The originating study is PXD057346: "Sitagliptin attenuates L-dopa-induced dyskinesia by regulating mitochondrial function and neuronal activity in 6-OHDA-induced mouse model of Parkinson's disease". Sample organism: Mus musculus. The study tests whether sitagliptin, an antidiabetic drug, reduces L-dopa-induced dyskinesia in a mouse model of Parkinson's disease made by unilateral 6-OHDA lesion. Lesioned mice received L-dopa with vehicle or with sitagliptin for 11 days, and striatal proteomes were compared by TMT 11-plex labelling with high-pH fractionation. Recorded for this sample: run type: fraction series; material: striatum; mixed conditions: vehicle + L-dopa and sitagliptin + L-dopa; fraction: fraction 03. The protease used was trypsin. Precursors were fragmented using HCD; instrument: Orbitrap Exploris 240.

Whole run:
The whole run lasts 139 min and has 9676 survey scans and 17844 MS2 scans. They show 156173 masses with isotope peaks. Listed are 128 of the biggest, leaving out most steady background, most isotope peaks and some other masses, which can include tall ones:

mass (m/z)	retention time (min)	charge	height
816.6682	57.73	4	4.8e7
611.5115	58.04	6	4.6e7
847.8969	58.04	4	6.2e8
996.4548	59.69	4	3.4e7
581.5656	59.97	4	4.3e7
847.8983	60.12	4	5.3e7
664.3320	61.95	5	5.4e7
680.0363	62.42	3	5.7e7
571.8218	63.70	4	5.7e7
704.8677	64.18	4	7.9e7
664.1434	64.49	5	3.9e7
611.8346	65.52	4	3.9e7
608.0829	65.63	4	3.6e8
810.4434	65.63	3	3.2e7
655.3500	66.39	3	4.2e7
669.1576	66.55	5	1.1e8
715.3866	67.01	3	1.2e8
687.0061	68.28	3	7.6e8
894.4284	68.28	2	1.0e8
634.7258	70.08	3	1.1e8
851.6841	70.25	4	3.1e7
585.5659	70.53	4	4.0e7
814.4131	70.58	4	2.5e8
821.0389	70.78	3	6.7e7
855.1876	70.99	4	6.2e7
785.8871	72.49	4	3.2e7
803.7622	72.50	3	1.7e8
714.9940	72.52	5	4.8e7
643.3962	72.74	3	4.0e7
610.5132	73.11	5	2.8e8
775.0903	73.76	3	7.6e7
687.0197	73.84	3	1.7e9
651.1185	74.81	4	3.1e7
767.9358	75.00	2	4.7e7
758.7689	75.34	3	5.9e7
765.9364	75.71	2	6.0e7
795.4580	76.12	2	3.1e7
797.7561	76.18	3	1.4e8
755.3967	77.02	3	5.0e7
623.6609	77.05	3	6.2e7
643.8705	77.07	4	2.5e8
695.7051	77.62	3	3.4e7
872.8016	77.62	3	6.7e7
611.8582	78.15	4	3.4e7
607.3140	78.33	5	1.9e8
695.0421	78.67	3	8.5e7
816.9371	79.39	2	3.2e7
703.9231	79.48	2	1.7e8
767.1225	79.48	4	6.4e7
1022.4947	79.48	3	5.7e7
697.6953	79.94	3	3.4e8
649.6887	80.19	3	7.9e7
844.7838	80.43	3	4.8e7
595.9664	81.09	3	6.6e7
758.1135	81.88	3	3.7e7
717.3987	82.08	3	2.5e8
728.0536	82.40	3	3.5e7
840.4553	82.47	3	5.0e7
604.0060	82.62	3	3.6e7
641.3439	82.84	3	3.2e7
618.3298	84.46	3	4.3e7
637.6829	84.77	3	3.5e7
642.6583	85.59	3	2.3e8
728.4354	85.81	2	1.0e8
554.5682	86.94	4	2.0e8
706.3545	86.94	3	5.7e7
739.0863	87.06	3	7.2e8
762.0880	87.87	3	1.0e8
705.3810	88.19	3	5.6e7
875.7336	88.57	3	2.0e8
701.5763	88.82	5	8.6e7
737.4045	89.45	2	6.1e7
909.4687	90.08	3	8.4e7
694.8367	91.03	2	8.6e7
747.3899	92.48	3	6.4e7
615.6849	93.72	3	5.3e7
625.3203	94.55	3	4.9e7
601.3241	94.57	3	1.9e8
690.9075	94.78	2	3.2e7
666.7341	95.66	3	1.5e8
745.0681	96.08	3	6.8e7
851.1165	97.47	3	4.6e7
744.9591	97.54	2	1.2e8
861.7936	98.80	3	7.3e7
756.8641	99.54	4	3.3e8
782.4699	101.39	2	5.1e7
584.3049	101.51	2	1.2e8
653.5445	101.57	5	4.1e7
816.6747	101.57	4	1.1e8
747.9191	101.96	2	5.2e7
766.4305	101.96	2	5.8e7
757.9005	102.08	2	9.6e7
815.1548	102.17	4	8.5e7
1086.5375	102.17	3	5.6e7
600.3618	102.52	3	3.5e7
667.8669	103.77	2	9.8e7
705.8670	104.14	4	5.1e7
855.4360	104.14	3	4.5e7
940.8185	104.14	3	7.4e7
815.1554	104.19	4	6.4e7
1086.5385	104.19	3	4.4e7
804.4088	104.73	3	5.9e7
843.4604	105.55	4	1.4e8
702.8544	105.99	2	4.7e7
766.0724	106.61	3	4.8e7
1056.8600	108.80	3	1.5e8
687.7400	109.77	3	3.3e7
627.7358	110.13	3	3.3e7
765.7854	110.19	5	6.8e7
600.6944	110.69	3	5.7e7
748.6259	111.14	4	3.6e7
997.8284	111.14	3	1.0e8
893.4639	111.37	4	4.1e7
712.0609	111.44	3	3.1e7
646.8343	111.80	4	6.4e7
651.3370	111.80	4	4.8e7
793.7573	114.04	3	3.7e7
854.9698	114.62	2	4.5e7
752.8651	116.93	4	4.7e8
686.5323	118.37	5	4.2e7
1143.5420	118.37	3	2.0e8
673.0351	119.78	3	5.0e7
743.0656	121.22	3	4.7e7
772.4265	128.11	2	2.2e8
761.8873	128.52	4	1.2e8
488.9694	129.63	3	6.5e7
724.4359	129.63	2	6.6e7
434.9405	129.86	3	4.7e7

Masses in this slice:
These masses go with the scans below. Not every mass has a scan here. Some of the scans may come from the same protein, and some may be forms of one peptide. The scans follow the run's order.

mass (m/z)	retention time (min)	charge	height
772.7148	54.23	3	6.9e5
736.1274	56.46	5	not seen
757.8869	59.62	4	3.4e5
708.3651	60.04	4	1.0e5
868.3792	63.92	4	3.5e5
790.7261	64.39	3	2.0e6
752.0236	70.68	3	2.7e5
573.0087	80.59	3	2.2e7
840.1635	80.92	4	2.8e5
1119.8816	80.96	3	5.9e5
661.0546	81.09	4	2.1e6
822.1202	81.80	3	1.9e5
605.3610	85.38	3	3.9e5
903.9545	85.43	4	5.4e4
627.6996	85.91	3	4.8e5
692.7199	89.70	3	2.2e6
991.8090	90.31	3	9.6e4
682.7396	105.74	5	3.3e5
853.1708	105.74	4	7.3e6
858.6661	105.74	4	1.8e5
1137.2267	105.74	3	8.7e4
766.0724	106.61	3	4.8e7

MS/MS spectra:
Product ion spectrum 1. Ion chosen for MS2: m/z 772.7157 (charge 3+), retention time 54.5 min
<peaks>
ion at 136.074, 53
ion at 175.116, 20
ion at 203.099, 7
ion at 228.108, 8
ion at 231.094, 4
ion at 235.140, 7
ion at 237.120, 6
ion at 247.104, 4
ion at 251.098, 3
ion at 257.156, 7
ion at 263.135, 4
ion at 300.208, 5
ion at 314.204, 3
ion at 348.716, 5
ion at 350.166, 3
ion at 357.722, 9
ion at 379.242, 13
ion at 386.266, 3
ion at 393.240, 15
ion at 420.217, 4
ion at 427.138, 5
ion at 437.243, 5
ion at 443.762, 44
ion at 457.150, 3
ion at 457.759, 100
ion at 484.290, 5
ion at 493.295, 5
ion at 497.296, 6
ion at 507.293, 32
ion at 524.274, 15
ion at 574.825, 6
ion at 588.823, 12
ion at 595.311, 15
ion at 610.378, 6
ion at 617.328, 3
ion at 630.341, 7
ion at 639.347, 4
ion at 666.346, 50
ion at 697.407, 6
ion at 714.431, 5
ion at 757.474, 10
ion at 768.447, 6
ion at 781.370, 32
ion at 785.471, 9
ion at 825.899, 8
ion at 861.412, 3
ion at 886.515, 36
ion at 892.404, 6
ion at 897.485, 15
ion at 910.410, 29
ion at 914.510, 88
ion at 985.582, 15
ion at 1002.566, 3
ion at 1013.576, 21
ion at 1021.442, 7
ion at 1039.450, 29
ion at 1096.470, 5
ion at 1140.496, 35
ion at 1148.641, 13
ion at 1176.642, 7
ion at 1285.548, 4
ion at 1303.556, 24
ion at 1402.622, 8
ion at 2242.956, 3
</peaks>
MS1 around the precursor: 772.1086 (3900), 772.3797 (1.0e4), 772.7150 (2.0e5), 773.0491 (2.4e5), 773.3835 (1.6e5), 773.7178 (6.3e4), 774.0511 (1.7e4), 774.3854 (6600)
Proposed sequence: [TMT6plex]-RGAISAEVYTEEDAASYVR - firm, 99%
Source protein: cAMP-dependent protein kinase type I-alpha regulatory subunit (Prkar1a, Q9DBC7)
Assignments: immonium Y at 136.07 | y1 at 175.12 | internal-TE-CO at 203.10 | internal-TE at 231.09 | internal-VY-CO at 235.14 | internal-SY at 251.10 | y2-NH3 at 257.16 | internal-VY at 263.14 | b4²⁺ at 314.20 | b5-H2O²⁺ at 348.72 | internal-SYV at 350.17 | b5²⁺ at 357.72 | b1 at 386.27 | b6²⁺ at 393.24 | y3-NH3 at 420.22 | y3 at 437.24 | b7²⁺ at 457.76 | b3-NH3 at 497.30 | b8²⁺ at 507.29 | y4 at 524.27 | b9²⁺ at 588.82 | y5 at 595.31 | b4-NH3 at 610.38 | b10-H2O²⁺ at 630.34 | b10²⁺ at 639.35 | y6 at 666.35 | b5-NH3 at 697.41 | b5 at 714.43 | a6 at 757.47 | b6-NH3 at 768.45 | y7 at 781.37 | b6 at 785.47 | b13²⁺ at 825.90 | b14²⁺ at 861.41 | a7 at 886.52 | y8-H2O at 892.40 | b7-NH3 at 897.49 | y8 at 910.41 | b7 at 914.51 | a8 at 985.58 | b8 at 1013.58 | y9-H2O at 1021.44 | y9 at 1039.45 | y10 at 1140.50 | a9 at 1148.64 | b9 at 1176.64 | y11-H2O at 1285.55 | y11 at 1303.56 | y12 at 1402.62

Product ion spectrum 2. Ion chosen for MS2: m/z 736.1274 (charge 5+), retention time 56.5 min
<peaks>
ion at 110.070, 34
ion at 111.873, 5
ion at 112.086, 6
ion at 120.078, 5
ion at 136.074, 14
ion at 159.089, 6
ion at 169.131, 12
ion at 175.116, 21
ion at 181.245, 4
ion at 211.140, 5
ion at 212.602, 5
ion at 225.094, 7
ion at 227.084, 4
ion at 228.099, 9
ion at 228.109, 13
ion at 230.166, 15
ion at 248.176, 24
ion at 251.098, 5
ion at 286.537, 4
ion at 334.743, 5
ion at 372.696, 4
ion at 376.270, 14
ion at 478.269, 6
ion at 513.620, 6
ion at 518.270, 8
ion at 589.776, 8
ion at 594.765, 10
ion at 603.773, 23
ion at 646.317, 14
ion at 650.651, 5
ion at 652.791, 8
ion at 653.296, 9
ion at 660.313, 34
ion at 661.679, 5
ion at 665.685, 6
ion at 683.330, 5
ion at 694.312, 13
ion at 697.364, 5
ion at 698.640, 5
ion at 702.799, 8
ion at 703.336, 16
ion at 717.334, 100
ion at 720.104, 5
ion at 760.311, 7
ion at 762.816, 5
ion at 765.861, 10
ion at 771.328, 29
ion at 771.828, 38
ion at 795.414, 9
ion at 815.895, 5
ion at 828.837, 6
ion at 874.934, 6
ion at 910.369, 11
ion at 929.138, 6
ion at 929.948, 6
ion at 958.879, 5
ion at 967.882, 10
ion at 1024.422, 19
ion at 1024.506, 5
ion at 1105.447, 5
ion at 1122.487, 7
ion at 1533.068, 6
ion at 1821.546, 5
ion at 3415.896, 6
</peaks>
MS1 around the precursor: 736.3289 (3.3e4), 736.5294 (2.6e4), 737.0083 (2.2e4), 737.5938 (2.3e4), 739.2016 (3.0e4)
Proposed sequence: [TMT6plex]-DSFDDRGPSLNPVLDYDHGSRSQESGYYDR - good, 90%
Source protein: Matrin-3 (Matr3, Q8K310)
Assignments: immonium H at 110.07 | immonium R-NH3 at 112.09 | immonium F at 120.08 | immonium Y at 136.07 | y1 at 175.12 | intact tag at 230.17 | b9-H2O²⁺ at 594.77 | b9²⁺ at 603.77 | b10²⁺ at 660.31 | b4 at 694.31 | y12²⁺ at 702.80 | b11²⁺ at 717.33 | y6 at 760.31 | y13-NH3²⁺ at 762.82 | b12²⁺ at 765.86 | y13²⁺ at 771.33 | y13²⁺ iso1 at 771.83 | y14²⁺ at 828.84 | y15²⁺ at 910.37 | y16-H2O²⁺ at 958.88 | y16²⁺ at 967.88 | y17²⁺ at 1024.42 | y19²⁺ at 1122.49

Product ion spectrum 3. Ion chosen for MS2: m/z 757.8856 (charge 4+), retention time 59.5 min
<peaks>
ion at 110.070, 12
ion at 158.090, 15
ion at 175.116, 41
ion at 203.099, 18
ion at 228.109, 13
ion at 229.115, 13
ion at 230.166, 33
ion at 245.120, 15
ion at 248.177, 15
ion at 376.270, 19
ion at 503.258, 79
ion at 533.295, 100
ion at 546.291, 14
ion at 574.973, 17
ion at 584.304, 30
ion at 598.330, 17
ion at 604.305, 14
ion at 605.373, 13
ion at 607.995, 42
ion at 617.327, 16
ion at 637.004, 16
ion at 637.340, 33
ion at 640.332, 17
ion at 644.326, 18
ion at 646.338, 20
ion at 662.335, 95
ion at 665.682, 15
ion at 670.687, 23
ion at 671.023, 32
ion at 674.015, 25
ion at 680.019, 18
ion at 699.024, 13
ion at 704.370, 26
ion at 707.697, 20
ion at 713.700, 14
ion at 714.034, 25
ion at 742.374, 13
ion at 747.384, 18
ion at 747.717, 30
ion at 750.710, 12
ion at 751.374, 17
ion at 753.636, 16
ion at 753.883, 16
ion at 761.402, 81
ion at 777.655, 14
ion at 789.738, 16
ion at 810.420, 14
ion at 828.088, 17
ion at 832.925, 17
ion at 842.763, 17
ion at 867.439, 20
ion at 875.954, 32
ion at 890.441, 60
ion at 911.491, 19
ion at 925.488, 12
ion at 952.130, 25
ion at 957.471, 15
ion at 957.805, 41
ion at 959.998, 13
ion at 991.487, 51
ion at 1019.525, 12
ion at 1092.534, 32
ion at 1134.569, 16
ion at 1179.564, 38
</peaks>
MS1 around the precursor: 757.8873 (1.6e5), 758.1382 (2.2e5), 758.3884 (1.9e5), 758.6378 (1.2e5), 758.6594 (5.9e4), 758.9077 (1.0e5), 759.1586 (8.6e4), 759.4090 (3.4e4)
Proposed sequence: [TMT6plex]-TGDTFRWK[TMT6plex]GENVSTTEVEGTLSR - firm, 99%
Source protein: Long-chain fatty acid transport protein 4 (Slc27a4, Q91VE0)
Assignments: y1-NH3 at 158.09 | y1 at 175.12 | internal-TT at 203.10 | internal-EV at 229.12 | intact tag at 230.17 | y2-NH3 at 245.12 | b3 at 503.26 | y5 at 533.30 | b10³⁺ at 546.29 | b11³⁺ at 584.30 | b4 at 604.31 | b12³⁺ at 617.33 | y6-H2O at 644.33 | b13³⁺ at 646.34 | y6 at 662.34 | b14³⁺ at 680.02 | b15³⁺ at 713.70 | b15³⁺ iso1 at 714.03 | b5 at 751.37 | precursor-NH3⁴⁺ at 753.64 | precursor-NH3⁴⁺ iso1 at 753.88 | y7 at 761.40 | b17³⁺ at 789.74 | b10-NH3²⁺ at 810.42 | y20³⁺ at 842.76 | b11-NH3²⁺ at 867.44 | b11²⁺ at 875.95 | y8 at 890.44 | b12²⁺ at 925.49 | b13-H2O²⁺ at 960.00 | y9 at 991.49 | b14²⁺ at 1019.53 | y10 at 1092.53 | b16²⁺ at 1134.57 | y11 at 1179.56

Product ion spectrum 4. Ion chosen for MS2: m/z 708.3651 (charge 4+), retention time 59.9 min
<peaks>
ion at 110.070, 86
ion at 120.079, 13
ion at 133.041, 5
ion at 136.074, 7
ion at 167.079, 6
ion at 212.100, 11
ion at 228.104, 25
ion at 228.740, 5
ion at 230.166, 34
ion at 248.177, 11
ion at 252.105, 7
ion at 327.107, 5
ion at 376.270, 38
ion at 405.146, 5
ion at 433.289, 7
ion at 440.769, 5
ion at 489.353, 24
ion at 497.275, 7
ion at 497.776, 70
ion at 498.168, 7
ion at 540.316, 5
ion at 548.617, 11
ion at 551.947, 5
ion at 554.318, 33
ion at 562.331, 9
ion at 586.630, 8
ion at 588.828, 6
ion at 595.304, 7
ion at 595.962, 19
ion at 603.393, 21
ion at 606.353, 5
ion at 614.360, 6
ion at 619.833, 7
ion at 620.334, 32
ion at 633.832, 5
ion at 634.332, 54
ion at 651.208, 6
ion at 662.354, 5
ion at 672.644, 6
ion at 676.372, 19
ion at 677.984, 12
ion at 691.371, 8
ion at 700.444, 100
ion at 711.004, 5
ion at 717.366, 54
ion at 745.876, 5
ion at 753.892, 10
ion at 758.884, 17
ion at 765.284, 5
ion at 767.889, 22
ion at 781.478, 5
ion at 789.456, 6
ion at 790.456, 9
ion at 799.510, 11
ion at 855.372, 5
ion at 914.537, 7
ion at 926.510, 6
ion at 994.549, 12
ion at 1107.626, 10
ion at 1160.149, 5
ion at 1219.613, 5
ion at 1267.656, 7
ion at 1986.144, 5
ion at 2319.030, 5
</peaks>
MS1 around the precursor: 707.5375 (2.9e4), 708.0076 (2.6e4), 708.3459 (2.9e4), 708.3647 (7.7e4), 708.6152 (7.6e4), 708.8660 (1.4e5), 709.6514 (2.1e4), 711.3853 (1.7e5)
Proposed sequence: [TMT6plex]-K[TMT6plex]YEDIC[Carbamidomethyl]PS[Dehydrated]THNMDVPNIK[TMT6plex] - fair, 80% / [TMT6plex]-K[TMT6plex]YEDIC[Carbamidomethyl]PST[Dehydrated]HNMDVPNIK[TMT6plex] - speculative, 10%
Positional isomers that this scan does not fully resolve.
Source protein: Eukaryotic translation initiation factor 5A-1 (Eif5a, P63242) (or a close relative)
Assignments under the best match: immonium H at 110.07 | immonium C(cam) at 133.04 | immonium Y at 136.07 | internal-PS[Dehydrated] at 167.08 | internal-PN at 212.10 | intact tag at 230.17 | internal-HN at 252.11 | internal-C[Carbamidomethyl]PS[Dehydrated] at 327.11 | y1 at 376.27 | y2 at 489.35 | b4²⁺ at 497.78 | internal-HNMD at 498.17 | b5²⁺ at 554.32 | b11³⁺ at 595.96 | y3 at 603.39 | b6²⁺ at 634.33 | b13³⁺ at 677.98 | y4 at 700.44 | b14³⁺ at 711.00 | b8²⁺ at 717.37 | b9-H2O²⁺ at 758.88 | b9²⁺ at 767.89 | y5 at 799.51 | y6 at 914.54 | b4 at 994.55 | b5 at 1107.63 | b6 at 1267.66

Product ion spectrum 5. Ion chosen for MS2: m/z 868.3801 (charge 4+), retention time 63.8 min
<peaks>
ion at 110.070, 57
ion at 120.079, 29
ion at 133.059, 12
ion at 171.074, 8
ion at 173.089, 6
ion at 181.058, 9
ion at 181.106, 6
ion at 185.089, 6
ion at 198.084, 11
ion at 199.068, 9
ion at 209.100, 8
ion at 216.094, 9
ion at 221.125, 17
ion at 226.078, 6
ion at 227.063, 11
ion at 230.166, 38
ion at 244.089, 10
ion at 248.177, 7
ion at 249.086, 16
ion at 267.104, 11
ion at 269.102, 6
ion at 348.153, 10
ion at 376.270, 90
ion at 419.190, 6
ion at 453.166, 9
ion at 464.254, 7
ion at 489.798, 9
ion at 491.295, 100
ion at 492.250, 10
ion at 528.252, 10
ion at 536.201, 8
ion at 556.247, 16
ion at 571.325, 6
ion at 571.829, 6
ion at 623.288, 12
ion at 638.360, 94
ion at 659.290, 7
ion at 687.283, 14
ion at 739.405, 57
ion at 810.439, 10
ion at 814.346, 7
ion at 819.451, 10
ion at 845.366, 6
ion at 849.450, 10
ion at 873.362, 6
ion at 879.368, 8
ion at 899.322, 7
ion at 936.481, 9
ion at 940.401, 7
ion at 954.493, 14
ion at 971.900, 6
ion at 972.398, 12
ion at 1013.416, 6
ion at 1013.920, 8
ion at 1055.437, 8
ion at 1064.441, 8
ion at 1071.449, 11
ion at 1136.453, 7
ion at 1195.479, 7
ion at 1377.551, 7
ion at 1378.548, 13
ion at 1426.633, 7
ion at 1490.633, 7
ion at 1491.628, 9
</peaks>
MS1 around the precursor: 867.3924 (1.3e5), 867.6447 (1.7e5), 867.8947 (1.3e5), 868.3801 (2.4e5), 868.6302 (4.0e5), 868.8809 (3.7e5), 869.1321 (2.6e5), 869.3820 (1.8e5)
Proposed sequence: M[Oxidation]TVAHMWFDNQIHEADTTEDQSGATFDK[TMT6plex] - firm, 99%
Source protein: Sodium/potassium-transporting ATPase subunit alpha-2 (Atp1a2, Q6PIE5)
Assignments: immonium H at 110.07 | immonium F at 120.08 | internal-AT at 173.09 | internal-AH-CO at 181.11 | b2-CH4SO at 185.09 | internal-QS-H2O at 198.08 | internal-AH at 209.10 | internal-QS at 216.09 | intact tag at 230.17 | internal-DQ at 244.09 | b2 at 249.09 | internal-HE at 267.10 | internal-HM at 269.10 | b3 at 348.15 | y1 at 376.27 | b4 at 419.19 | internal-HEAD at 453.17 | y2 at 491.30 | b5-CH4SO at 492.25 | a5 at 528.25 | b5 at 556.25 | b6-CH4SO at 623.29 | y3 at 638.36 | a6 at 659.29 | b6 at 687.28 | y4 at 739.41 | y5 at 810.44 | b13²⁺ at 814.35 | a7 at 845.37 | y6-H2O at 849.45 | b7 at 873.36 | y7-H2O at 936.48 | y7 at 954.49 | b16²⁺ at 971.90 | b16²⁺ iso1 at 972.40 | b17-H2O²⁺ at 1013.42 | b17-H2O²⁺ iso1 at 1013.92 | b18-NH3²⁺ at 1064.44 | b9-CH4SO at 1071.45 | b11 at 1377.55 | b12-CH4SO at 1426.63 | b12 at 1490.63 | b12 iso1 at 1491.63

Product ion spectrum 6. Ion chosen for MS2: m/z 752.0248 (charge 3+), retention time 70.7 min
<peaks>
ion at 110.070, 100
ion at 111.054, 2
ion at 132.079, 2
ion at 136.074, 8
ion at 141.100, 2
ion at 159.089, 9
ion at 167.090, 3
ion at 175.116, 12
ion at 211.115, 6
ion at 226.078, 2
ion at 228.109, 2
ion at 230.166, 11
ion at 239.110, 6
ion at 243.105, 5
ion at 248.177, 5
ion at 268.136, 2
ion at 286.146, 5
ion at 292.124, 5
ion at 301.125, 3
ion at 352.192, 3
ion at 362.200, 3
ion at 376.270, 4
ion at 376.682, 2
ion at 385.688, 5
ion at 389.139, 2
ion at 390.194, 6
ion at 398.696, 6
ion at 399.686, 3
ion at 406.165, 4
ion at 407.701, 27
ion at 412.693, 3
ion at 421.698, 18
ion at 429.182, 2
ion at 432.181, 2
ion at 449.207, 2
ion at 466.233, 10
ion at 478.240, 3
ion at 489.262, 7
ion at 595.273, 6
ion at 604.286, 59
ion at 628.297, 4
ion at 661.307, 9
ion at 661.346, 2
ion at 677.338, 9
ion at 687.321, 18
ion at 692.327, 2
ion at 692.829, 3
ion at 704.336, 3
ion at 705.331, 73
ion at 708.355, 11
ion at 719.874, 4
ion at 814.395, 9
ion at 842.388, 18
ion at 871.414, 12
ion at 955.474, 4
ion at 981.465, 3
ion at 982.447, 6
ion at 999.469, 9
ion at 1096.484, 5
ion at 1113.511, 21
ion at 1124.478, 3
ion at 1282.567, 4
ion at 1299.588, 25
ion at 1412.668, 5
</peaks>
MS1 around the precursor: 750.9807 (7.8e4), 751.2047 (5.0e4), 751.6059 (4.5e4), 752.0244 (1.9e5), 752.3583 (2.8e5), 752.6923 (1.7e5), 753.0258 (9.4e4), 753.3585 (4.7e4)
Proposed sequence: [TMT6plex]-C[Carbamidomethyl]VDTHIWNQYLEYQR - firm, 99%
Source protein: Damage-control phosphatase ARMT1 (Armt1, A6H630)
Assignments: immonium H at 110.07 | immonium Y at 136.07 | immonium W at 159.09 | y1 at 175.12 | internal-TH-CO at 211.12 | intact tag at 230.17 | internal-TH at 239.11 | internal-NQ at 243.11 | y2-NH3 at 286.15 | internal-QY at 292.12 | internal-WN at 301.13 | internal-THI at 352.19 | a1 at 362.20 | b1 at 390.19 | internal-NQY at 406.17 | b5-H2O²⁺ at 412.69 | b5²⁺ at 421.70 | internal-WNQ at 429.18 | y3-NH3 at 449.21 | y3 at 466.23 | b6²⁺ at 478.24 | b2 at 489.26 | y4 at 595.27 | b3 at 604.29 | b8²⁺ at 628.30 | a4 at 677.34 | b4-H2O at 687.32 | b9²⁺ at 692.33 | b9²⁺ iso1 at 692.83 | b4 at 705.33 | y5 at 708.36 | a5 at 814.40 | b5 at 842.39 | y6 at 871.41 | b6 at 955.47 | y7-H2O at 981.47 | y7-NH3 at 982.45 | y7 at 999.47 | y8-NH3 at 1096.48 | y8 at 1113.51 | y9-NH3 at 1282.57 | y9 at 1299.59 | y10 at 1412.67

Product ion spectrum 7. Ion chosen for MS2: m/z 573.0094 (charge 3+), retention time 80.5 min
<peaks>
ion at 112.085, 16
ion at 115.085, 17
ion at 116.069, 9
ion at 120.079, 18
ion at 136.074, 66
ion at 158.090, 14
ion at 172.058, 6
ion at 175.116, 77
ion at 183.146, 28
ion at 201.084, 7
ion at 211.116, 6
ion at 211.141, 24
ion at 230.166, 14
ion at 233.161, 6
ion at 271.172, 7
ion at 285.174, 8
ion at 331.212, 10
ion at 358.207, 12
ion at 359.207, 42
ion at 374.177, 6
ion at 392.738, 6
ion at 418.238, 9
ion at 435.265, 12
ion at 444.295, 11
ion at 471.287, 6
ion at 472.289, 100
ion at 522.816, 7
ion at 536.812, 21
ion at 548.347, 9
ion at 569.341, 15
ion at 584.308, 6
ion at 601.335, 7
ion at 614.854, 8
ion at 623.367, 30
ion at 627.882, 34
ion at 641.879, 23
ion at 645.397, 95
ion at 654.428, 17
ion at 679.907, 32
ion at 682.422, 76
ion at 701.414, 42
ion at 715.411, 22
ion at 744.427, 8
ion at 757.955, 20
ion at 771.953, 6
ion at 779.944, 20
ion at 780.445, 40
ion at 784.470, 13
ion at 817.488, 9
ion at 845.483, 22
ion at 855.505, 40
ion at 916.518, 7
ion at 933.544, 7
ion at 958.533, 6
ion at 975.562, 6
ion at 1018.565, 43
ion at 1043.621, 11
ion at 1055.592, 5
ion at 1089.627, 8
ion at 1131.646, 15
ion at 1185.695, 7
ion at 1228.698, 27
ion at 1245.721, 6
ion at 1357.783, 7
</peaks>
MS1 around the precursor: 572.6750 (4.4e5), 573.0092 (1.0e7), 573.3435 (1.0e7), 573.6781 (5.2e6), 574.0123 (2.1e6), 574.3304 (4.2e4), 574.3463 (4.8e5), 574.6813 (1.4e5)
Proposed sequence: [TMT6plex]-ELPLYARPIFLR - firm, 99%
Source protein: Long-chain fatty acid transport protein 4 (Slc27a4, Q91VE0)
Assignments: immonium R-NH3 at 112.09 | immonium F at 120.08 | immonium Y at 136.07 | y1-NH3 at 158.09 | y1 at 175.12 | internal-LP-CO at 183.15 | internal-LP at 211.14 | intact tag at 230.17 | y2-NH3 at 271.17 | a1 at 331.21 | internal-PIF at 358.21 | b1 at 359.21 | y6-NH3²⁺ at 392.74 | y3-NH3 at 418.24 | y3 at 435.27 | a2 at 444.30 | internal-PIFL at 471.29 | b2 at 472.29 | b7²⁺ at 536.81 | y4 at 548.35 | b3 at 569.34 | internal-PLYAR at 601.34 | y10-NH3²⁺ at 614.85 | y10²⁺ at 623.37 | b9²⁺ at 641.88 | y5 at 645.40 | a4 at 654.43 | y11²⁺ at 679.91 | b4 at 682.42 | b10²⁺ at 715.41 | b11²⁺ at 771.95 | y6-NH3 at 784.47 | a5 at 817.49 | b5 at 845.48 | y7-NH3 at 855.51 | b6 at 916.52 | y8-NH3 at 1018.57 | b7-NH3 at 1055.59 | y9-NH3 at 1131.65 | y10-NH3 at 1228.70 | y10 at 1245.72

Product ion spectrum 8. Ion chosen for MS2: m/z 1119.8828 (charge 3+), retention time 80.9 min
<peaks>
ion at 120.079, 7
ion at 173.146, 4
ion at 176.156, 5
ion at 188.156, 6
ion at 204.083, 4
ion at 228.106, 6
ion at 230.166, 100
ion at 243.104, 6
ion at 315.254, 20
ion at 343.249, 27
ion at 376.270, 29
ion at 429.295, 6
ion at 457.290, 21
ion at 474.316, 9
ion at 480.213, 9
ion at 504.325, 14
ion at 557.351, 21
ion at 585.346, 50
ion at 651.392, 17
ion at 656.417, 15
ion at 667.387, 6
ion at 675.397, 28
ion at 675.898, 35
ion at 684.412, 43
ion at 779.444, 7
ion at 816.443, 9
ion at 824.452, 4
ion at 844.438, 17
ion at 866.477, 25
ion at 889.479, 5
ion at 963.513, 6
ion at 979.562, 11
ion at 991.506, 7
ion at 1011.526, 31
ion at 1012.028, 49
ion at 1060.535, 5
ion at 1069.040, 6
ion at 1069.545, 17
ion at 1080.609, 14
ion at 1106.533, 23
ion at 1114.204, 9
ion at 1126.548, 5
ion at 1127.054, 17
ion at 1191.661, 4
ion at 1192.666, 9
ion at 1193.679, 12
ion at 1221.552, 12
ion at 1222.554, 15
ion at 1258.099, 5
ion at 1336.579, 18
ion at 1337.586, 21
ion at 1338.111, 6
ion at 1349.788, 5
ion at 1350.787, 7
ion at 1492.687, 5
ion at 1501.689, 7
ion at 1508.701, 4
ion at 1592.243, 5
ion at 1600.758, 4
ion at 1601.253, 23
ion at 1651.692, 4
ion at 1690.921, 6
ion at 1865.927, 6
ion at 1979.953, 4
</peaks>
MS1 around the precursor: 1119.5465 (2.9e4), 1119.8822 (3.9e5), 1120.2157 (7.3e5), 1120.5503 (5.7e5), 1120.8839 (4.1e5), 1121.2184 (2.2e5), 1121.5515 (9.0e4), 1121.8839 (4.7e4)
Proposed sequence: [TMT6plex]-LNQVC[Carbamidomethyl]FDDDGTSSPQDRLTLSQFQK[TMT6plex] - firm, 99%
Source protein: Nuclear pore complex protein Nup93 (Nup93, Q8BJ71)
Assignments: immonium F at 120.08 | intact tag at 230.17 | internal-NQ at 243.10 | a1 at 315.25 | b1 at 343.25 | y1 at 376.27 | a2 at 429.30 | b2 at 457.29 | y2 at 504.33 | a3 at 557.35 | b3 at 585.35 | y3 at 651.39 | a4 at 656.42 | b4-NH3 at 667.39 | y9²⁺ at 675.40 | y9²⁺ iso1 at 675.90 | b4 at 684.41 | y4 at 779.44 | a5 at 816.44 | b5 at 844.44 | y5 at 866.48 | a6 at 963.51 | y6 at 979.56 | b6 at 991.51 | y16²⁺ at 1011.53 | y16²⁺ iso1 at 1012.03 | y17-NH3²⁺ at 1060.54 | y17²⁺ at 1069.04 | y7 at 1080.61 | b7 at 1106.53 | precursor-NH3³⁺ at 1114.20 | y18²⁺ at 1126.55 | y8 at 1193.68 | b8 at 1221.55 | b8 iso1 at 1222.55 | b9 at 1336.58 | b9 iso1 at 1337.59 | y9 at 1349.79 | y9 iso1 at 1350.79 | b13-NH3 at 1651.69

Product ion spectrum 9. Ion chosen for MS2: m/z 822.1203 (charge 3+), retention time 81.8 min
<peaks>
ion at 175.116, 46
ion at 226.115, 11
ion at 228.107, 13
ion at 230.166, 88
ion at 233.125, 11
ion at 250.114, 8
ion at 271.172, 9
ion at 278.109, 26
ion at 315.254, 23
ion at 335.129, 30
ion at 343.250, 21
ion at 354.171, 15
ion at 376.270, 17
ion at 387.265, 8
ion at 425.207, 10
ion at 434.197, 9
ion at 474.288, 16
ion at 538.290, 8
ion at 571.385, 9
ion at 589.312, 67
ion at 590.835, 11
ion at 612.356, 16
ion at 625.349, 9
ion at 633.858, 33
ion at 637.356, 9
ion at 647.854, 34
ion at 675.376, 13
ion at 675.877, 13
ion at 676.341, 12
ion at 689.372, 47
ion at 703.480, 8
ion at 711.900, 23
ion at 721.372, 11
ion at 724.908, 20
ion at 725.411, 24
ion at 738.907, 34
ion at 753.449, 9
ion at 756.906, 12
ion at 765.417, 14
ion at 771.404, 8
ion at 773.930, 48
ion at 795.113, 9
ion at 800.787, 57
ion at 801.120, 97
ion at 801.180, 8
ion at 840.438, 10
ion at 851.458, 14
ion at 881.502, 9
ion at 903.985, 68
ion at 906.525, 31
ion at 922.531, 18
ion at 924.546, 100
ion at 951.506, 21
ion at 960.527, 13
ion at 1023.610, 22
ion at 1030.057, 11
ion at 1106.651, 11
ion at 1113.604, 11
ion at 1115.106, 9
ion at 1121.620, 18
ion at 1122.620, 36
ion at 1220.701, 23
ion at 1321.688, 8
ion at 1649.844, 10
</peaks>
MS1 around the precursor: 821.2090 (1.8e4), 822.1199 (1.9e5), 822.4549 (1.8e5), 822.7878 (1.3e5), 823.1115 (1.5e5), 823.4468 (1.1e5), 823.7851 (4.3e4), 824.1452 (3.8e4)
Proposed sequence: [TMT6plex]-IMDSFK[TMT6plex]NM[Oxidation]VPQQALVIR - firm, 99%
Source protein: Sodium/potassium-transporting ATPase subunit alpha-2 (Atp1a2, Q6PIE5)
Assignments: y1 at 175.12 | intact tag at 230.17 | y2-NH3 at 271.17 | a1 at 315.25 | b1 at 343.25 | internal-PQQ at 354.17 | y3 at 387.27 | internal-PQQA at 425.21 | b2 at 474.29 | internal-PQQAL at 538.29 | y5 at 571.39 | b3 at 589.31 | b6²⁺ at 590.84 | internal-PQQALV at 637.36 | b7²⁺ at 647.85 | b4 at 676.34 | b8²⁺ at 721.37 | precursor-CH4SO³⁺ at 800.79 | precursor-CH4SO³⁺ iso1 at 801.12 | y8 at 924.55 | y9 at 1023.61 | y10-CH4SO at 1106.65 | y11-CH4SO at 1220.70

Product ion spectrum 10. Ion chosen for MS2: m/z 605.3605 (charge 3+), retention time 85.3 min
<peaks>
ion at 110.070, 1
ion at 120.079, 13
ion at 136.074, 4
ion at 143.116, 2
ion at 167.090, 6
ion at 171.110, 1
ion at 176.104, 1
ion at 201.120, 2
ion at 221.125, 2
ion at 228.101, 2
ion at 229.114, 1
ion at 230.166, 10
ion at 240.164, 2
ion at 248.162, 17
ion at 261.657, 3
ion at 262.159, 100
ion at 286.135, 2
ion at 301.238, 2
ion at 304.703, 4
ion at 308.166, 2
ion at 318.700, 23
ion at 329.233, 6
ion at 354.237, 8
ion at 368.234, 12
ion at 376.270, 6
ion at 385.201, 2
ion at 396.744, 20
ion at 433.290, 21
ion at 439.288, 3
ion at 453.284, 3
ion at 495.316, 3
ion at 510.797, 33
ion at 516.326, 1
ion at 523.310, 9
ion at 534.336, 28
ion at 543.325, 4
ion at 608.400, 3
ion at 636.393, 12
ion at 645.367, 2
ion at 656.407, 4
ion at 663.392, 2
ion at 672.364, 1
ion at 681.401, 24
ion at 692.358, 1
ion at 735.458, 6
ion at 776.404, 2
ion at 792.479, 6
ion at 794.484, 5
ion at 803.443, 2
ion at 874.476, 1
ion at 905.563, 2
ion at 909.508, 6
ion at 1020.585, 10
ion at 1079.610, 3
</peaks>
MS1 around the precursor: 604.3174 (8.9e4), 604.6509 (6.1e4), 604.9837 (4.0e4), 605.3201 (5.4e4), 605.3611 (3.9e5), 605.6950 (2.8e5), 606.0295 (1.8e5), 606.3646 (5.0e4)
Proposed sequence: [TMT6plex]-VH[Carbamidomethyl]LVGIDIFTGK[TMT6plex] - good, 90%
Source protein: Eukaryotic translation initiation factor 5A-1 (Eif5a, P63242) (or a close relative)
Assignments: immonium H at 110.07 | immonium F at 120.08 | internal-GI-CO at 143.12 | internal-GI at 171.11 | internal-ID-CO at 201.12 | internal-ID at 229.11 | intact tag at 230.17 | b2²⁺ at 262.16 | internal-GID at 286.14 | a1 at 301.24 | internal-H[Carbamidomethyl]L at 308.17 | b3²⁺ at 318.70 | b1 at 329.23 | b4²⁺ at 368.23 | y1 at 376.27 | internal-VGID at 385.20 | b5²⁺ at 396.74 | y2 at 433.29 | b6²⁺ at 453.28 | a2 at 495.32 | b7²⁺ at 510.80 | y3-H2O at 516.33 | b2 at 523.31 | y3 at 534.34 | a3 at 608.40 | b3 at 636.39 | y4-H2O at 663.39 | y4 at 681.40 | b4 at 735.46 | b5 at 792.48 | y5 at 794.48 | b6 at 905.56 | y6 at 909.51 | b7 at 1020.59 | y8 at 1079.61

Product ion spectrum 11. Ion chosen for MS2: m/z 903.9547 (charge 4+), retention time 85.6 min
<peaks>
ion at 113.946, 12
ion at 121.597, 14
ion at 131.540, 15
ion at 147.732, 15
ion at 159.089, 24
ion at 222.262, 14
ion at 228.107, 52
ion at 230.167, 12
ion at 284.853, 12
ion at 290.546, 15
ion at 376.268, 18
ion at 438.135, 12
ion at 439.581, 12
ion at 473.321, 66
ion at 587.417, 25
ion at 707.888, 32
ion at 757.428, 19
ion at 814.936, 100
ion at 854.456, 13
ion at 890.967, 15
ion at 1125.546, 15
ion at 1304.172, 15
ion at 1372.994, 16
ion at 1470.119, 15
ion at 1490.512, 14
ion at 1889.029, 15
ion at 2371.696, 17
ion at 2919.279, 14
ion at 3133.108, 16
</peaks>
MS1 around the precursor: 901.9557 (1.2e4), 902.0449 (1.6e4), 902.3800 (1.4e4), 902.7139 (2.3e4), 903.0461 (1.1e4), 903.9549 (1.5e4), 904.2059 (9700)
Proposed sequence: [TMT6plex]-K[TMT6plex]PESGPGTTTVDWTSADNVLDGASFM[Oxidation]PK[TMT6plex] picked at isotope +1 - tentative, 50% / [TMT6plex]-K[TMT6plex]PESGPGTTTVDWTSADN[Deamidated]VLDGASFM[Oxidation]PK[TMT6plex] - speculative, 5%
The 1 Da shift has two readings: isotope or deamidation.
Source protein: Oxysterol-binding protein 2 (Osbp2, Q5QNQ6), if the peptide is right
Assignments under the best match: immonium W at 159.09 | intact tag at 230.17 | y1 at 376.27 | y2 at 473.32 | b1 at 587.42 | b10²⁺ at 707.89 | b11²⁺ at 757.43 | b12²⁺ at 814.94 | y5 at 854.46

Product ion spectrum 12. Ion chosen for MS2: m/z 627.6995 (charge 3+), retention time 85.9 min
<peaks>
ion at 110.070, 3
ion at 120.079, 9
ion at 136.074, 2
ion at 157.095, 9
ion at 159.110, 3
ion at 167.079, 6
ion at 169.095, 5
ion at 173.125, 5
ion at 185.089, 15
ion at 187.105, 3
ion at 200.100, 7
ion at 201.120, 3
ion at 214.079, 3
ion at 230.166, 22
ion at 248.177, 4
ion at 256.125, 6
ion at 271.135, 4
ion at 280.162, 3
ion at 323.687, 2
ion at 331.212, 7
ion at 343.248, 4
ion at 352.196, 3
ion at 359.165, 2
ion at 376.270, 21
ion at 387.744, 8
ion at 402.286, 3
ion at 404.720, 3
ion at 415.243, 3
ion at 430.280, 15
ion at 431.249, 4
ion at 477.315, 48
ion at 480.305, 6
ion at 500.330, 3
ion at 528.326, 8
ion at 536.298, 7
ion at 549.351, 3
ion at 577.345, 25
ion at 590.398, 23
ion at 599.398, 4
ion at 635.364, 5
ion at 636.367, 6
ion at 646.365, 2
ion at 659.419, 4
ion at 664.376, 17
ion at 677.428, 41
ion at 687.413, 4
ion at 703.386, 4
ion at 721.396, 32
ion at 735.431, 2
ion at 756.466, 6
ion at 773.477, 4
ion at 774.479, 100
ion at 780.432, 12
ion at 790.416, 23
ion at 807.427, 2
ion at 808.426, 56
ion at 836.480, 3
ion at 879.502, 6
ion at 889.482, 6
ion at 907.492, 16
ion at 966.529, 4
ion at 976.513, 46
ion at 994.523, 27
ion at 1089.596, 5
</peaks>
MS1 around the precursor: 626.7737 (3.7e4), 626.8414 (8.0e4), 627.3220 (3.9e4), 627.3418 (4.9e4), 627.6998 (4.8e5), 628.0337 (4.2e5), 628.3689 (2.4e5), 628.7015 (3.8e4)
Proposed sequence: [TMT6plex]-TVFSGSVSIPSITK[TMT6plex] - firm, 99%
Source protein: Serine/threonine-protein kinase MRCK alpha (Cdc42bpa, Q3UU96)
Assignments: immonium F at 120.08 | internal-PS-CO at 157.10 | internal-SV-CO at 159.11 | internal-PS-H2O at 167.08 | internal-SV-H2O at 169.10 | internal-SI-CO at 173.13 | internal-PS at 185.09 | internal-SV at 187.11 | internal-SI at 201.12 | intact tag at 230.17 | b1 at 331.21 | y1 at 376.27 | y5²⁺ at 387.74 | a2 at 402.29 | b2 at 430.28 | y2 at 477.32 | y8-H2O²⁺ at 528.33 | a3 at 549.35 | b3 at 577.35 | y3 at 590.40 | b4-H2O at 646.37 | y4-H2O at 659.42 | b4 at 664.38 | y4 at 677.43 | b5-H2O at 703.39 | b5 at 721.40 | y5-H2O at 756.47 | y5 at 774.48 | a6 at 780.43 | b6-H2O at 790.42 | b6 at 808.43 | a7 at 879.50 | b7-H2O at 889.48 | b7 at 907.49 | a8 at 966.53 | b8-H2O at 976.51 | b8 at 994.52 | b9-H2O at 1089.60

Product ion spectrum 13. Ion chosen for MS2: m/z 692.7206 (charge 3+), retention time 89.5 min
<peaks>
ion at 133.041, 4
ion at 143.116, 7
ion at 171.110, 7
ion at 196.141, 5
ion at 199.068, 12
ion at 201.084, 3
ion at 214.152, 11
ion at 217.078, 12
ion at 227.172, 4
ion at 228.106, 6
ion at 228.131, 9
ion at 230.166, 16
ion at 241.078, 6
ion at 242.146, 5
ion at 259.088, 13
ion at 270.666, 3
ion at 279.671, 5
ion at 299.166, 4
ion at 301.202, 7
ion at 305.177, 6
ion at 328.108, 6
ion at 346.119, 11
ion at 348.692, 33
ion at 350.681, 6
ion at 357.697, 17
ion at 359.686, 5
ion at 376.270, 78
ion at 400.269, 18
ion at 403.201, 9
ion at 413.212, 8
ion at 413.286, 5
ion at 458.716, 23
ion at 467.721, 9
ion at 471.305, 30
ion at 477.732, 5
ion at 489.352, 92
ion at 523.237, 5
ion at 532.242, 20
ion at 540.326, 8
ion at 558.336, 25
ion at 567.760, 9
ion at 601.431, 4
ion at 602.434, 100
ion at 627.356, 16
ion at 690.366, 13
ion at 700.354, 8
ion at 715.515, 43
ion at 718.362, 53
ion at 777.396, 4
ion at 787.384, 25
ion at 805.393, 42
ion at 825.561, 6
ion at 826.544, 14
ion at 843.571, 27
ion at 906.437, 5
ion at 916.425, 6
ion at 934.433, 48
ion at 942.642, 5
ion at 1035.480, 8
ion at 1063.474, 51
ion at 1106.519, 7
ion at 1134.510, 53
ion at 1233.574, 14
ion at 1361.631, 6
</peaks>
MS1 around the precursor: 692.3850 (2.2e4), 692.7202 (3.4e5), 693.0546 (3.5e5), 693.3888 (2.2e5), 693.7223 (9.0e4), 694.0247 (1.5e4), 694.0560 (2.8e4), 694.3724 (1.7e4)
Proposed sequence: [TMT6plex]-AVASC[Carbamidomethyl]SEEAVQILLK[TMT6plex] - firm, 99%
Source protein: Serine/threonine-protein phosphatase 6 regulatory ankyrin repeat subunit A (Ankrd28, Q505D1)
Assignments: immonium C(cam) at 133.04 | internal-VA-CO at 143.12 | internal-VA at 171.11 | internal-SE-H2O at 199.07 | internal-EA at 201.08 | internal-QI-CO at 214.15 | internal-SE at 217.08 | internal-IL at 227.17 | internal-VQ at 228.13 | intact tag at 230.17 | internal-EE-H2O at 241.08 | internal-QI at 242.15 | internal-EE at 259.09 | internal-AVQ at 299.17 | b1 at 301.20 | internal-SEE-H2O at 328.11 | internal-SEE at 346.12 | y1 at 376.27 | b2 at 400.27 | b3 at 471.31 | y2 at 489.35 | b4-H2O at 540.33 | b4 at 558.34 | y3 at 602.43 | a5 at 690.37 | b5-H2O at 700.35 | y4 at 715.52 | b5 at 718.36 | a6 at 777.40 | b6-H2O at 787.38 | b6 at 805.39 | y5-NH3 at 826.54 | y5 at 843.57 | a7 at 906.44 | b7-H2O at 916.43 | b7 at 934.43 | y6 at 942.64 | a8 at 1035.48 | b8 at 1063.47 | a9 at 1106.52 | b9 at 1134.51 | b10 at 1233.57 | b11 at 1361.63

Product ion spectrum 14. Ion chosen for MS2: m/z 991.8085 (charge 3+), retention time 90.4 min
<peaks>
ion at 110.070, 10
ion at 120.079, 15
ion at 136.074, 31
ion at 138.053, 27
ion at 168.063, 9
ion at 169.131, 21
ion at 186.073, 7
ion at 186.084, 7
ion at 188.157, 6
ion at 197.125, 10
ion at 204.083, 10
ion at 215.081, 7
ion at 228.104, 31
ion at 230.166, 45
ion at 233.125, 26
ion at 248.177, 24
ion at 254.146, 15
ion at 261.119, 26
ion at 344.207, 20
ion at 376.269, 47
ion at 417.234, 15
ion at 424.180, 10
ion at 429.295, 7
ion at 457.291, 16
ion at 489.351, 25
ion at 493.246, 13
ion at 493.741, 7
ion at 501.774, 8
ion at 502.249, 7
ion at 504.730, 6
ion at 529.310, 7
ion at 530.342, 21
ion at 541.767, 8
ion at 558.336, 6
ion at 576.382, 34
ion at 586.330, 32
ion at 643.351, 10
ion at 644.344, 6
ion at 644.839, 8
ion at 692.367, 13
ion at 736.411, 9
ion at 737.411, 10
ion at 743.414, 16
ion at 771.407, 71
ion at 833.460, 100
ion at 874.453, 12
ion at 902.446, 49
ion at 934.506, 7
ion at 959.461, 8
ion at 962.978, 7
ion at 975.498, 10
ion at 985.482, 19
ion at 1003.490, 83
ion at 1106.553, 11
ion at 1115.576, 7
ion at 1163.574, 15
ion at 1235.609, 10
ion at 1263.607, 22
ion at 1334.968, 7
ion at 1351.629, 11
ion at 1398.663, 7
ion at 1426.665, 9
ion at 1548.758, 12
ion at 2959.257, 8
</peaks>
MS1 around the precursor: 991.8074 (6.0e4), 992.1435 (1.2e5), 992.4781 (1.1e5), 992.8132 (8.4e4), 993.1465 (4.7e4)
Proposed sequence: [TMT6plex]-NIEGQMTPYYPVGMGN[Deamidated]GTPC[Carbamidomethyl]SLK[TMT6plex] - good, 95%
Source protein: Endoplasmic reticulum lectin 1 (Erlec1, Q8VEH8)
Assignments: immonium Y at 136.07 | internal-PV-CO at 169.13 | internal-GQ at 186.08 | internal-PV at 197.13 | intact tag at 230.17 | internal-PY-CO at 233.13 | internal-PVG at 254.15 | internal-PY at 261.12 | b1 at 344.21 | y1 at 376.27 | y5²⁺ at 417.23 | internal-PYY at 424.18 | a2 at 429.30 | b2 at 457.29 | y2 at 489.35 | a3 at 558.34 | y3 at 576.38 | b3 at 586.33 | b4 at 643.35 | y4 at 736.41 | a5 at 743.41 | b5 at 771.41 | y5 at 833.46 | a6 at 874.45 | b6 at 902.45 | y6 at 934.51 | a7 at 975.50 | b7-H2O at 985.48 | b7 at 1003.49 | y8 at 1106.55 | y9 at 1163.57 | a9 at 1235.61 | b9 at 1263.61 | y11 at 1351.63 | a10 at 1398.66 | b10 at 1426.67

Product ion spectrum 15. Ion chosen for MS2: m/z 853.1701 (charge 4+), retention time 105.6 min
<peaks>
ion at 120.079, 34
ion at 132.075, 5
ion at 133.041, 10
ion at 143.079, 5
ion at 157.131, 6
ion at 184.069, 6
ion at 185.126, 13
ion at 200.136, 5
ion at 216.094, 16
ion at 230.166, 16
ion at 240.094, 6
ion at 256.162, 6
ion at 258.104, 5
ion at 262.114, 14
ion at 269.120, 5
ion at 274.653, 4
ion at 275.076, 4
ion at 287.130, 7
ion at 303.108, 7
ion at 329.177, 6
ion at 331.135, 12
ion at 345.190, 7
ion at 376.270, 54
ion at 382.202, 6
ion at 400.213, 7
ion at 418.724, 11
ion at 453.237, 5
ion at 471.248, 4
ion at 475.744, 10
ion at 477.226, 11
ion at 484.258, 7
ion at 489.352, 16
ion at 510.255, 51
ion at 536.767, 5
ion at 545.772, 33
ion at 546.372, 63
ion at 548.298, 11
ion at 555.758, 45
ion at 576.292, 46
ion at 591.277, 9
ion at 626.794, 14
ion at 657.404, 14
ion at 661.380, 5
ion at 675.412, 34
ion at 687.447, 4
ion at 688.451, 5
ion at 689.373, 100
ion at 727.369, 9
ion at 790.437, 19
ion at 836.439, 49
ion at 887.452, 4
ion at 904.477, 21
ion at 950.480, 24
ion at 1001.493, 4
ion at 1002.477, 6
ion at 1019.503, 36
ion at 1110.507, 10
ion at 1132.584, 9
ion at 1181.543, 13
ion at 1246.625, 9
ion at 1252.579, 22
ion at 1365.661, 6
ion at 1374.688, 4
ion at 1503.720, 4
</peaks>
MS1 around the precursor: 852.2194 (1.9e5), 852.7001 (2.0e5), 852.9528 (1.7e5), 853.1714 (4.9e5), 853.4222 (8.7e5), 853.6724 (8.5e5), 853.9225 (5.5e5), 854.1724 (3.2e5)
Proposed sequence: [TMT6plex]-SC[Carbamidomethyl]VLFNC[Carbamidomethyl]AALASQIAAEQNLDNDEGLK[TMT6plex] - firm, 99%
Source protein: Programmed cell death 6-interacting protein (Pdcd6ip, Q9WU78)
Assignments: immonium F at 120.08 | immonium C(cam) at 133.04 | internal-AA at 143.08 | internal-AL-CO at 157.13 | internal-AL at 185.13 | internal-SQ at 216.09 | intact tag at 230.17 | internal-EQ-H2O at 240.09 | internal-AAL at 256.16 | internal-EQ at 258.10 | internal-FN at 262.11 | internal-ASQ-H2O at 269.12 | internal-NC[Carbamidomethyl] at 275.08 | internal-ASQ at 287.13 | internal-C[Carbamidomethyl]AA at 303.11 | internal-SQI at 329.18 | y1 at 376.27 | internal-LASQ at 400.21 | b2 at 477.23 | y2 at 489.35 | y7²⁺ at 510.26 | y3 at 546.37 | a3 at 548.30 | b3 at 576.29 | y4-H2O at 657.40 | a4 at 661.38 | y4 at 675.41 | b4 at 689.37 | y5 at 790.44 | b5 at 836.44 | y6-NH3 at 887.45 | y6 at 904.48 | b6 at 950.48 | y7-H2O at 1001.49 | y7-NH3 at 1002.48 | y7 at 1019.50 | b7 at 1110.51 | y8 at 1132.58 | b8 at 1181.54 | y9 at 1246.63 | b9 at 1252.58 | b10 at 1365.66 | y10 at 1374.69 | y11 at 1503.72

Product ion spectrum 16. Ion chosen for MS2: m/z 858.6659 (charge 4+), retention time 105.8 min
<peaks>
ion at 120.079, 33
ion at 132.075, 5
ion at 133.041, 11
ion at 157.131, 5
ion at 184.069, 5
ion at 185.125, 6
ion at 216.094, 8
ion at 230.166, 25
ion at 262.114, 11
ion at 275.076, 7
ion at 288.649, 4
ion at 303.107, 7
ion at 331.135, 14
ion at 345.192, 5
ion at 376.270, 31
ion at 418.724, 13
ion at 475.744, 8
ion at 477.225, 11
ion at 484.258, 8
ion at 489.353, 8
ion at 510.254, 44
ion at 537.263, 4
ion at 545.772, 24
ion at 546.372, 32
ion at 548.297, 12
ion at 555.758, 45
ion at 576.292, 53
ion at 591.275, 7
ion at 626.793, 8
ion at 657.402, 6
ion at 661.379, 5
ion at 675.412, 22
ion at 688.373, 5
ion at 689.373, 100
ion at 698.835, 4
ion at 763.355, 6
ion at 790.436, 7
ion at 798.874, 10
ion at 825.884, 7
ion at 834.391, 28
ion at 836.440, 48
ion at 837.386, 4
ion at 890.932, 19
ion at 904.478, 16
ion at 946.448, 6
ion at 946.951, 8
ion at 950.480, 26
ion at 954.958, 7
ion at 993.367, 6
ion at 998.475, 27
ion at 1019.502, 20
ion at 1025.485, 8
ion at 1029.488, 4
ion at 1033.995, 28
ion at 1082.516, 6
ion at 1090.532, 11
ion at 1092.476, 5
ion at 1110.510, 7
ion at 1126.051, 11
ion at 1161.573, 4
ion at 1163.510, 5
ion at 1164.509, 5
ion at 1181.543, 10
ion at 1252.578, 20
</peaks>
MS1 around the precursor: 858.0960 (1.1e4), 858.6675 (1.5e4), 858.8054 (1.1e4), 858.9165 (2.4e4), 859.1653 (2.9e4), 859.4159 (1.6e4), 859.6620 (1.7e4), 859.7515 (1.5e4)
Relative to scan 15, the neutral mass is about 21.98 Da heavier. Shared peaks include that scan's y1, y2, y3, y4, y5, y6, y7 and y7²⁺.
Proposed sequence: [TMT6plex]-SC[Carbamidomethyl]VLFNC[Carbamidomethyl]AALASQIAAEQNLDNDEGLK[TMT6plex], carrying a sodium ion in place of a proton (+21.982 Da) at an undetermined site - good, 90%
Source protein: Programmed cell death 6-interacting protein (Pdcd6ip, Q9WU78)
Assignments: immonium F at 120.08 | immonium C(cam) at 133.04 | internal-AL-CO at 157.13 | internal-AL at 185.13 | internal-SQ at 216.09 | intact tag at 230.17 | internal-FN at 262.11 | internal-NC[Carbamidomethyl] at 275.08 | internal-C[Carbamidomethyl]AA at 303.11 | y1 at 376.27 | b2 at 477.23 | y2 at 489.35 | y7²⁺ at 510.25 | y3 at 546.37 | a3 at 548.30 | b3 at 576.29 | y4-H2O at 657.40 | a4 at 661.38 | y4 at 675.41 | b4 at 689.37 | y11²⁺ at 763.36 | y5 at 790.44 | y12²⁺ at 798.87 | y13-NH3²⁺ at 825.88 | y13²⁺ at 834.39 | b5 at 836.44 | y14²⁺ at 890.93 | y6 at 904.48 | y15-NH3²⁺ at 946.45 | y15-NH3²⁺ iso1 at 946.95 | b6 at 950.48 | y15²⁺ at 954.96 | y16²⁺ at 998.48 | y7 at 1019.50 | y17-NH3²⁺ at 1025.49 | y17²⁺ at 1034.00 | a7 at 1082.52 | y18²⁺ at 1090.53 | b7 at 1110.51 | y19²⁺ at 1126.05 | y20²⁺ at 1161.57 | b8-NH3 at 1164.51 | b8 at 1181.54 | b9 at 1252.58

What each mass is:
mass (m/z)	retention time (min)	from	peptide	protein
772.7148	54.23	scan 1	[TMT6plex]-RGAISAEVYTEEDAASYVR	Prkar1a
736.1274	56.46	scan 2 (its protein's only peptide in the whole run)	[TMT6plex]-DSFDDRGPSLNPVLDYDHGSRSQESGYYDR	Matr3 (rests on one peptide)
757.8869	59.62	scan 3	[TMT6plex]-TGDTFRWK[TMT6plex]GENVSTTEVEGTLSR	Slc27a4
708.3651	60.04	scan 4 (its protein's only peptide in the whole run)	[TMT6plex]-K[TMT6plex]YEDIC[Carbamidomethyl]PS[Dehydrated]THNMDVPNIK[TMT6plex] (site uncertain)	Eif5a (or a close relative) (rests on one peptide)
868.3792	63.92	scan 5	M[Oxidation]TVAHMWFDNQIHEADTTEDQSGATFDK[TMT6plex]	Atp1a2
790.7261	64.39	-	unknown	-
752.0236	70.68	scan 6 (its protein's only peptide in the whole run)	[TMT6plex]-C[Carbamidomethyl]VDTHIWNQYLEYQR	Armt1 (rests on one peptide)
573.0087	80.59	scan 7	[TMT6plex]-ELPLYARPIFLR	Slc27a4
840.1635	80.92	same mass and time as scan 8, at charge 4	[TMT6plex]-LNQVC[Carbamidomethyl]FDDDGTSSPQDRLTLSQFQK[TMT6plex]	Nup93
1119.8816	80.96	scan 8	[TMT6plex]-LNQVC[Carbamidomethyl]FDDDGTSSPQDRLTLSQFQK[TMT6plex]	Nup93
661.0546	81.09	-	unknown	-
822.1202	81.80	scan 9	[TMT6plex]-IMDSFK[TMT6plex]NM[Oxidation]VPQQALVIR	Atp1a2
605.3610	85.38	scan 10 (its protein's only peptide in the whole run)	[TMT6plex]-VH[Carbamidomethyl]LVGIDIFTGK[TMT6plex]	Eif5a (or a close relative) (rests on one peptide)
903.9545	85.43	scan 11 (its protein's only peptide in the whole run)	[TMT6plex]-K[TMT6plex]PESGPGTTTVDWTSADNVLDGASFM[Oxidation]PK[TMT6plex] picked at isotope +1 (uncertain)	Osbp2, if the peptide is right (rests on one peptide)
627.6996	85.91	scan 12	[TMT6plex]-TVFSGSVSIPSITK[TMT6plex]	Cdc42bpa
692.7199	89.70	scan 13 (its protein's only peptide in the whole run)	[TMT6plex]-AVASC[Carbamidomethyl]SEEAVQILLK[TMT6plex]	Ankrd28 (rests on one peptide)
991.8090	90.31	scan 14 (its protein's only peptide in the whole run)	[TMT6plex]-NIEGQMTPYYPVGMGN[Deamidated]GTPC[Carbamidomethyl]SLK[TMT6plex]	Erlec1 (rests on one peptide)
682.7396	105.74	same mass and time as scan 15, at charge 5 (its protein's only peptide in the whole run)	[TMT6plex]-SC[Carbamidomethyl]VLFNC[Carbamidomethyl]AALASQIAAEQNLDNDEGLK[TMT6plex]	Pdcd6ip (rests on one peptide)
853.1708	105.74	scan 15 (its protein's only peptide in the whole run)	[TMT6plex]-SC[Carbamidomethyl]VLFNC[Carbamidomethyl]AALASQIAAEQNLDNDEGLK[TMT6plex]	Pdcd6ip (rests on one peptide)
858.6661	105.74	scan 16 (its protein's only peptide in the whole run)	[TMT6plex]-SC[Carbamidomethyl]VLFNC[Carbamidomethyl]AALASQIAAEQNLDNDEGLK[TMT6plex] and a sodium ion in place of a proton (+21.982 Da), position not fixed by the fragments	Pdcd6ip (rests on one peptide)
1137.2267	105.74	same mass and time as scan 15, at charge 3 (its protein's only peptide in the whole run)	[TMT6plex]-SC[Carbamidomethyl]VLFNC[Carbamidomethyl]AALASQIAAEQNLDNDEGLK[TMT6plex]	Pdcd6ip (rests on one peptide)
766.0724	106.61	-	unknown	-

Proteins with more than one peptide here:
- Scans 3 and 7: 2 peptides of Long-chain fatty acid transport protein 4 (Slc27a4, Q91VE0). These scans cover residues 505-527 and 572-583 of its 643 residues.
- Scans 4 and 10: 2 peptides of Eukaryotic translation initiation factor 5A-1 (Eif5a, P63242). These scans cover residues 56-85 of its 154 residues. Each could also come from a close relative.
- Scans 5 and 9: 2 peptides of Sodium/potassium-transporting ATPase subunit alpha-2 (Atp1a2, Q6PIE5). These scans cover residues 155-171 and 384-411 of its 1020 residues.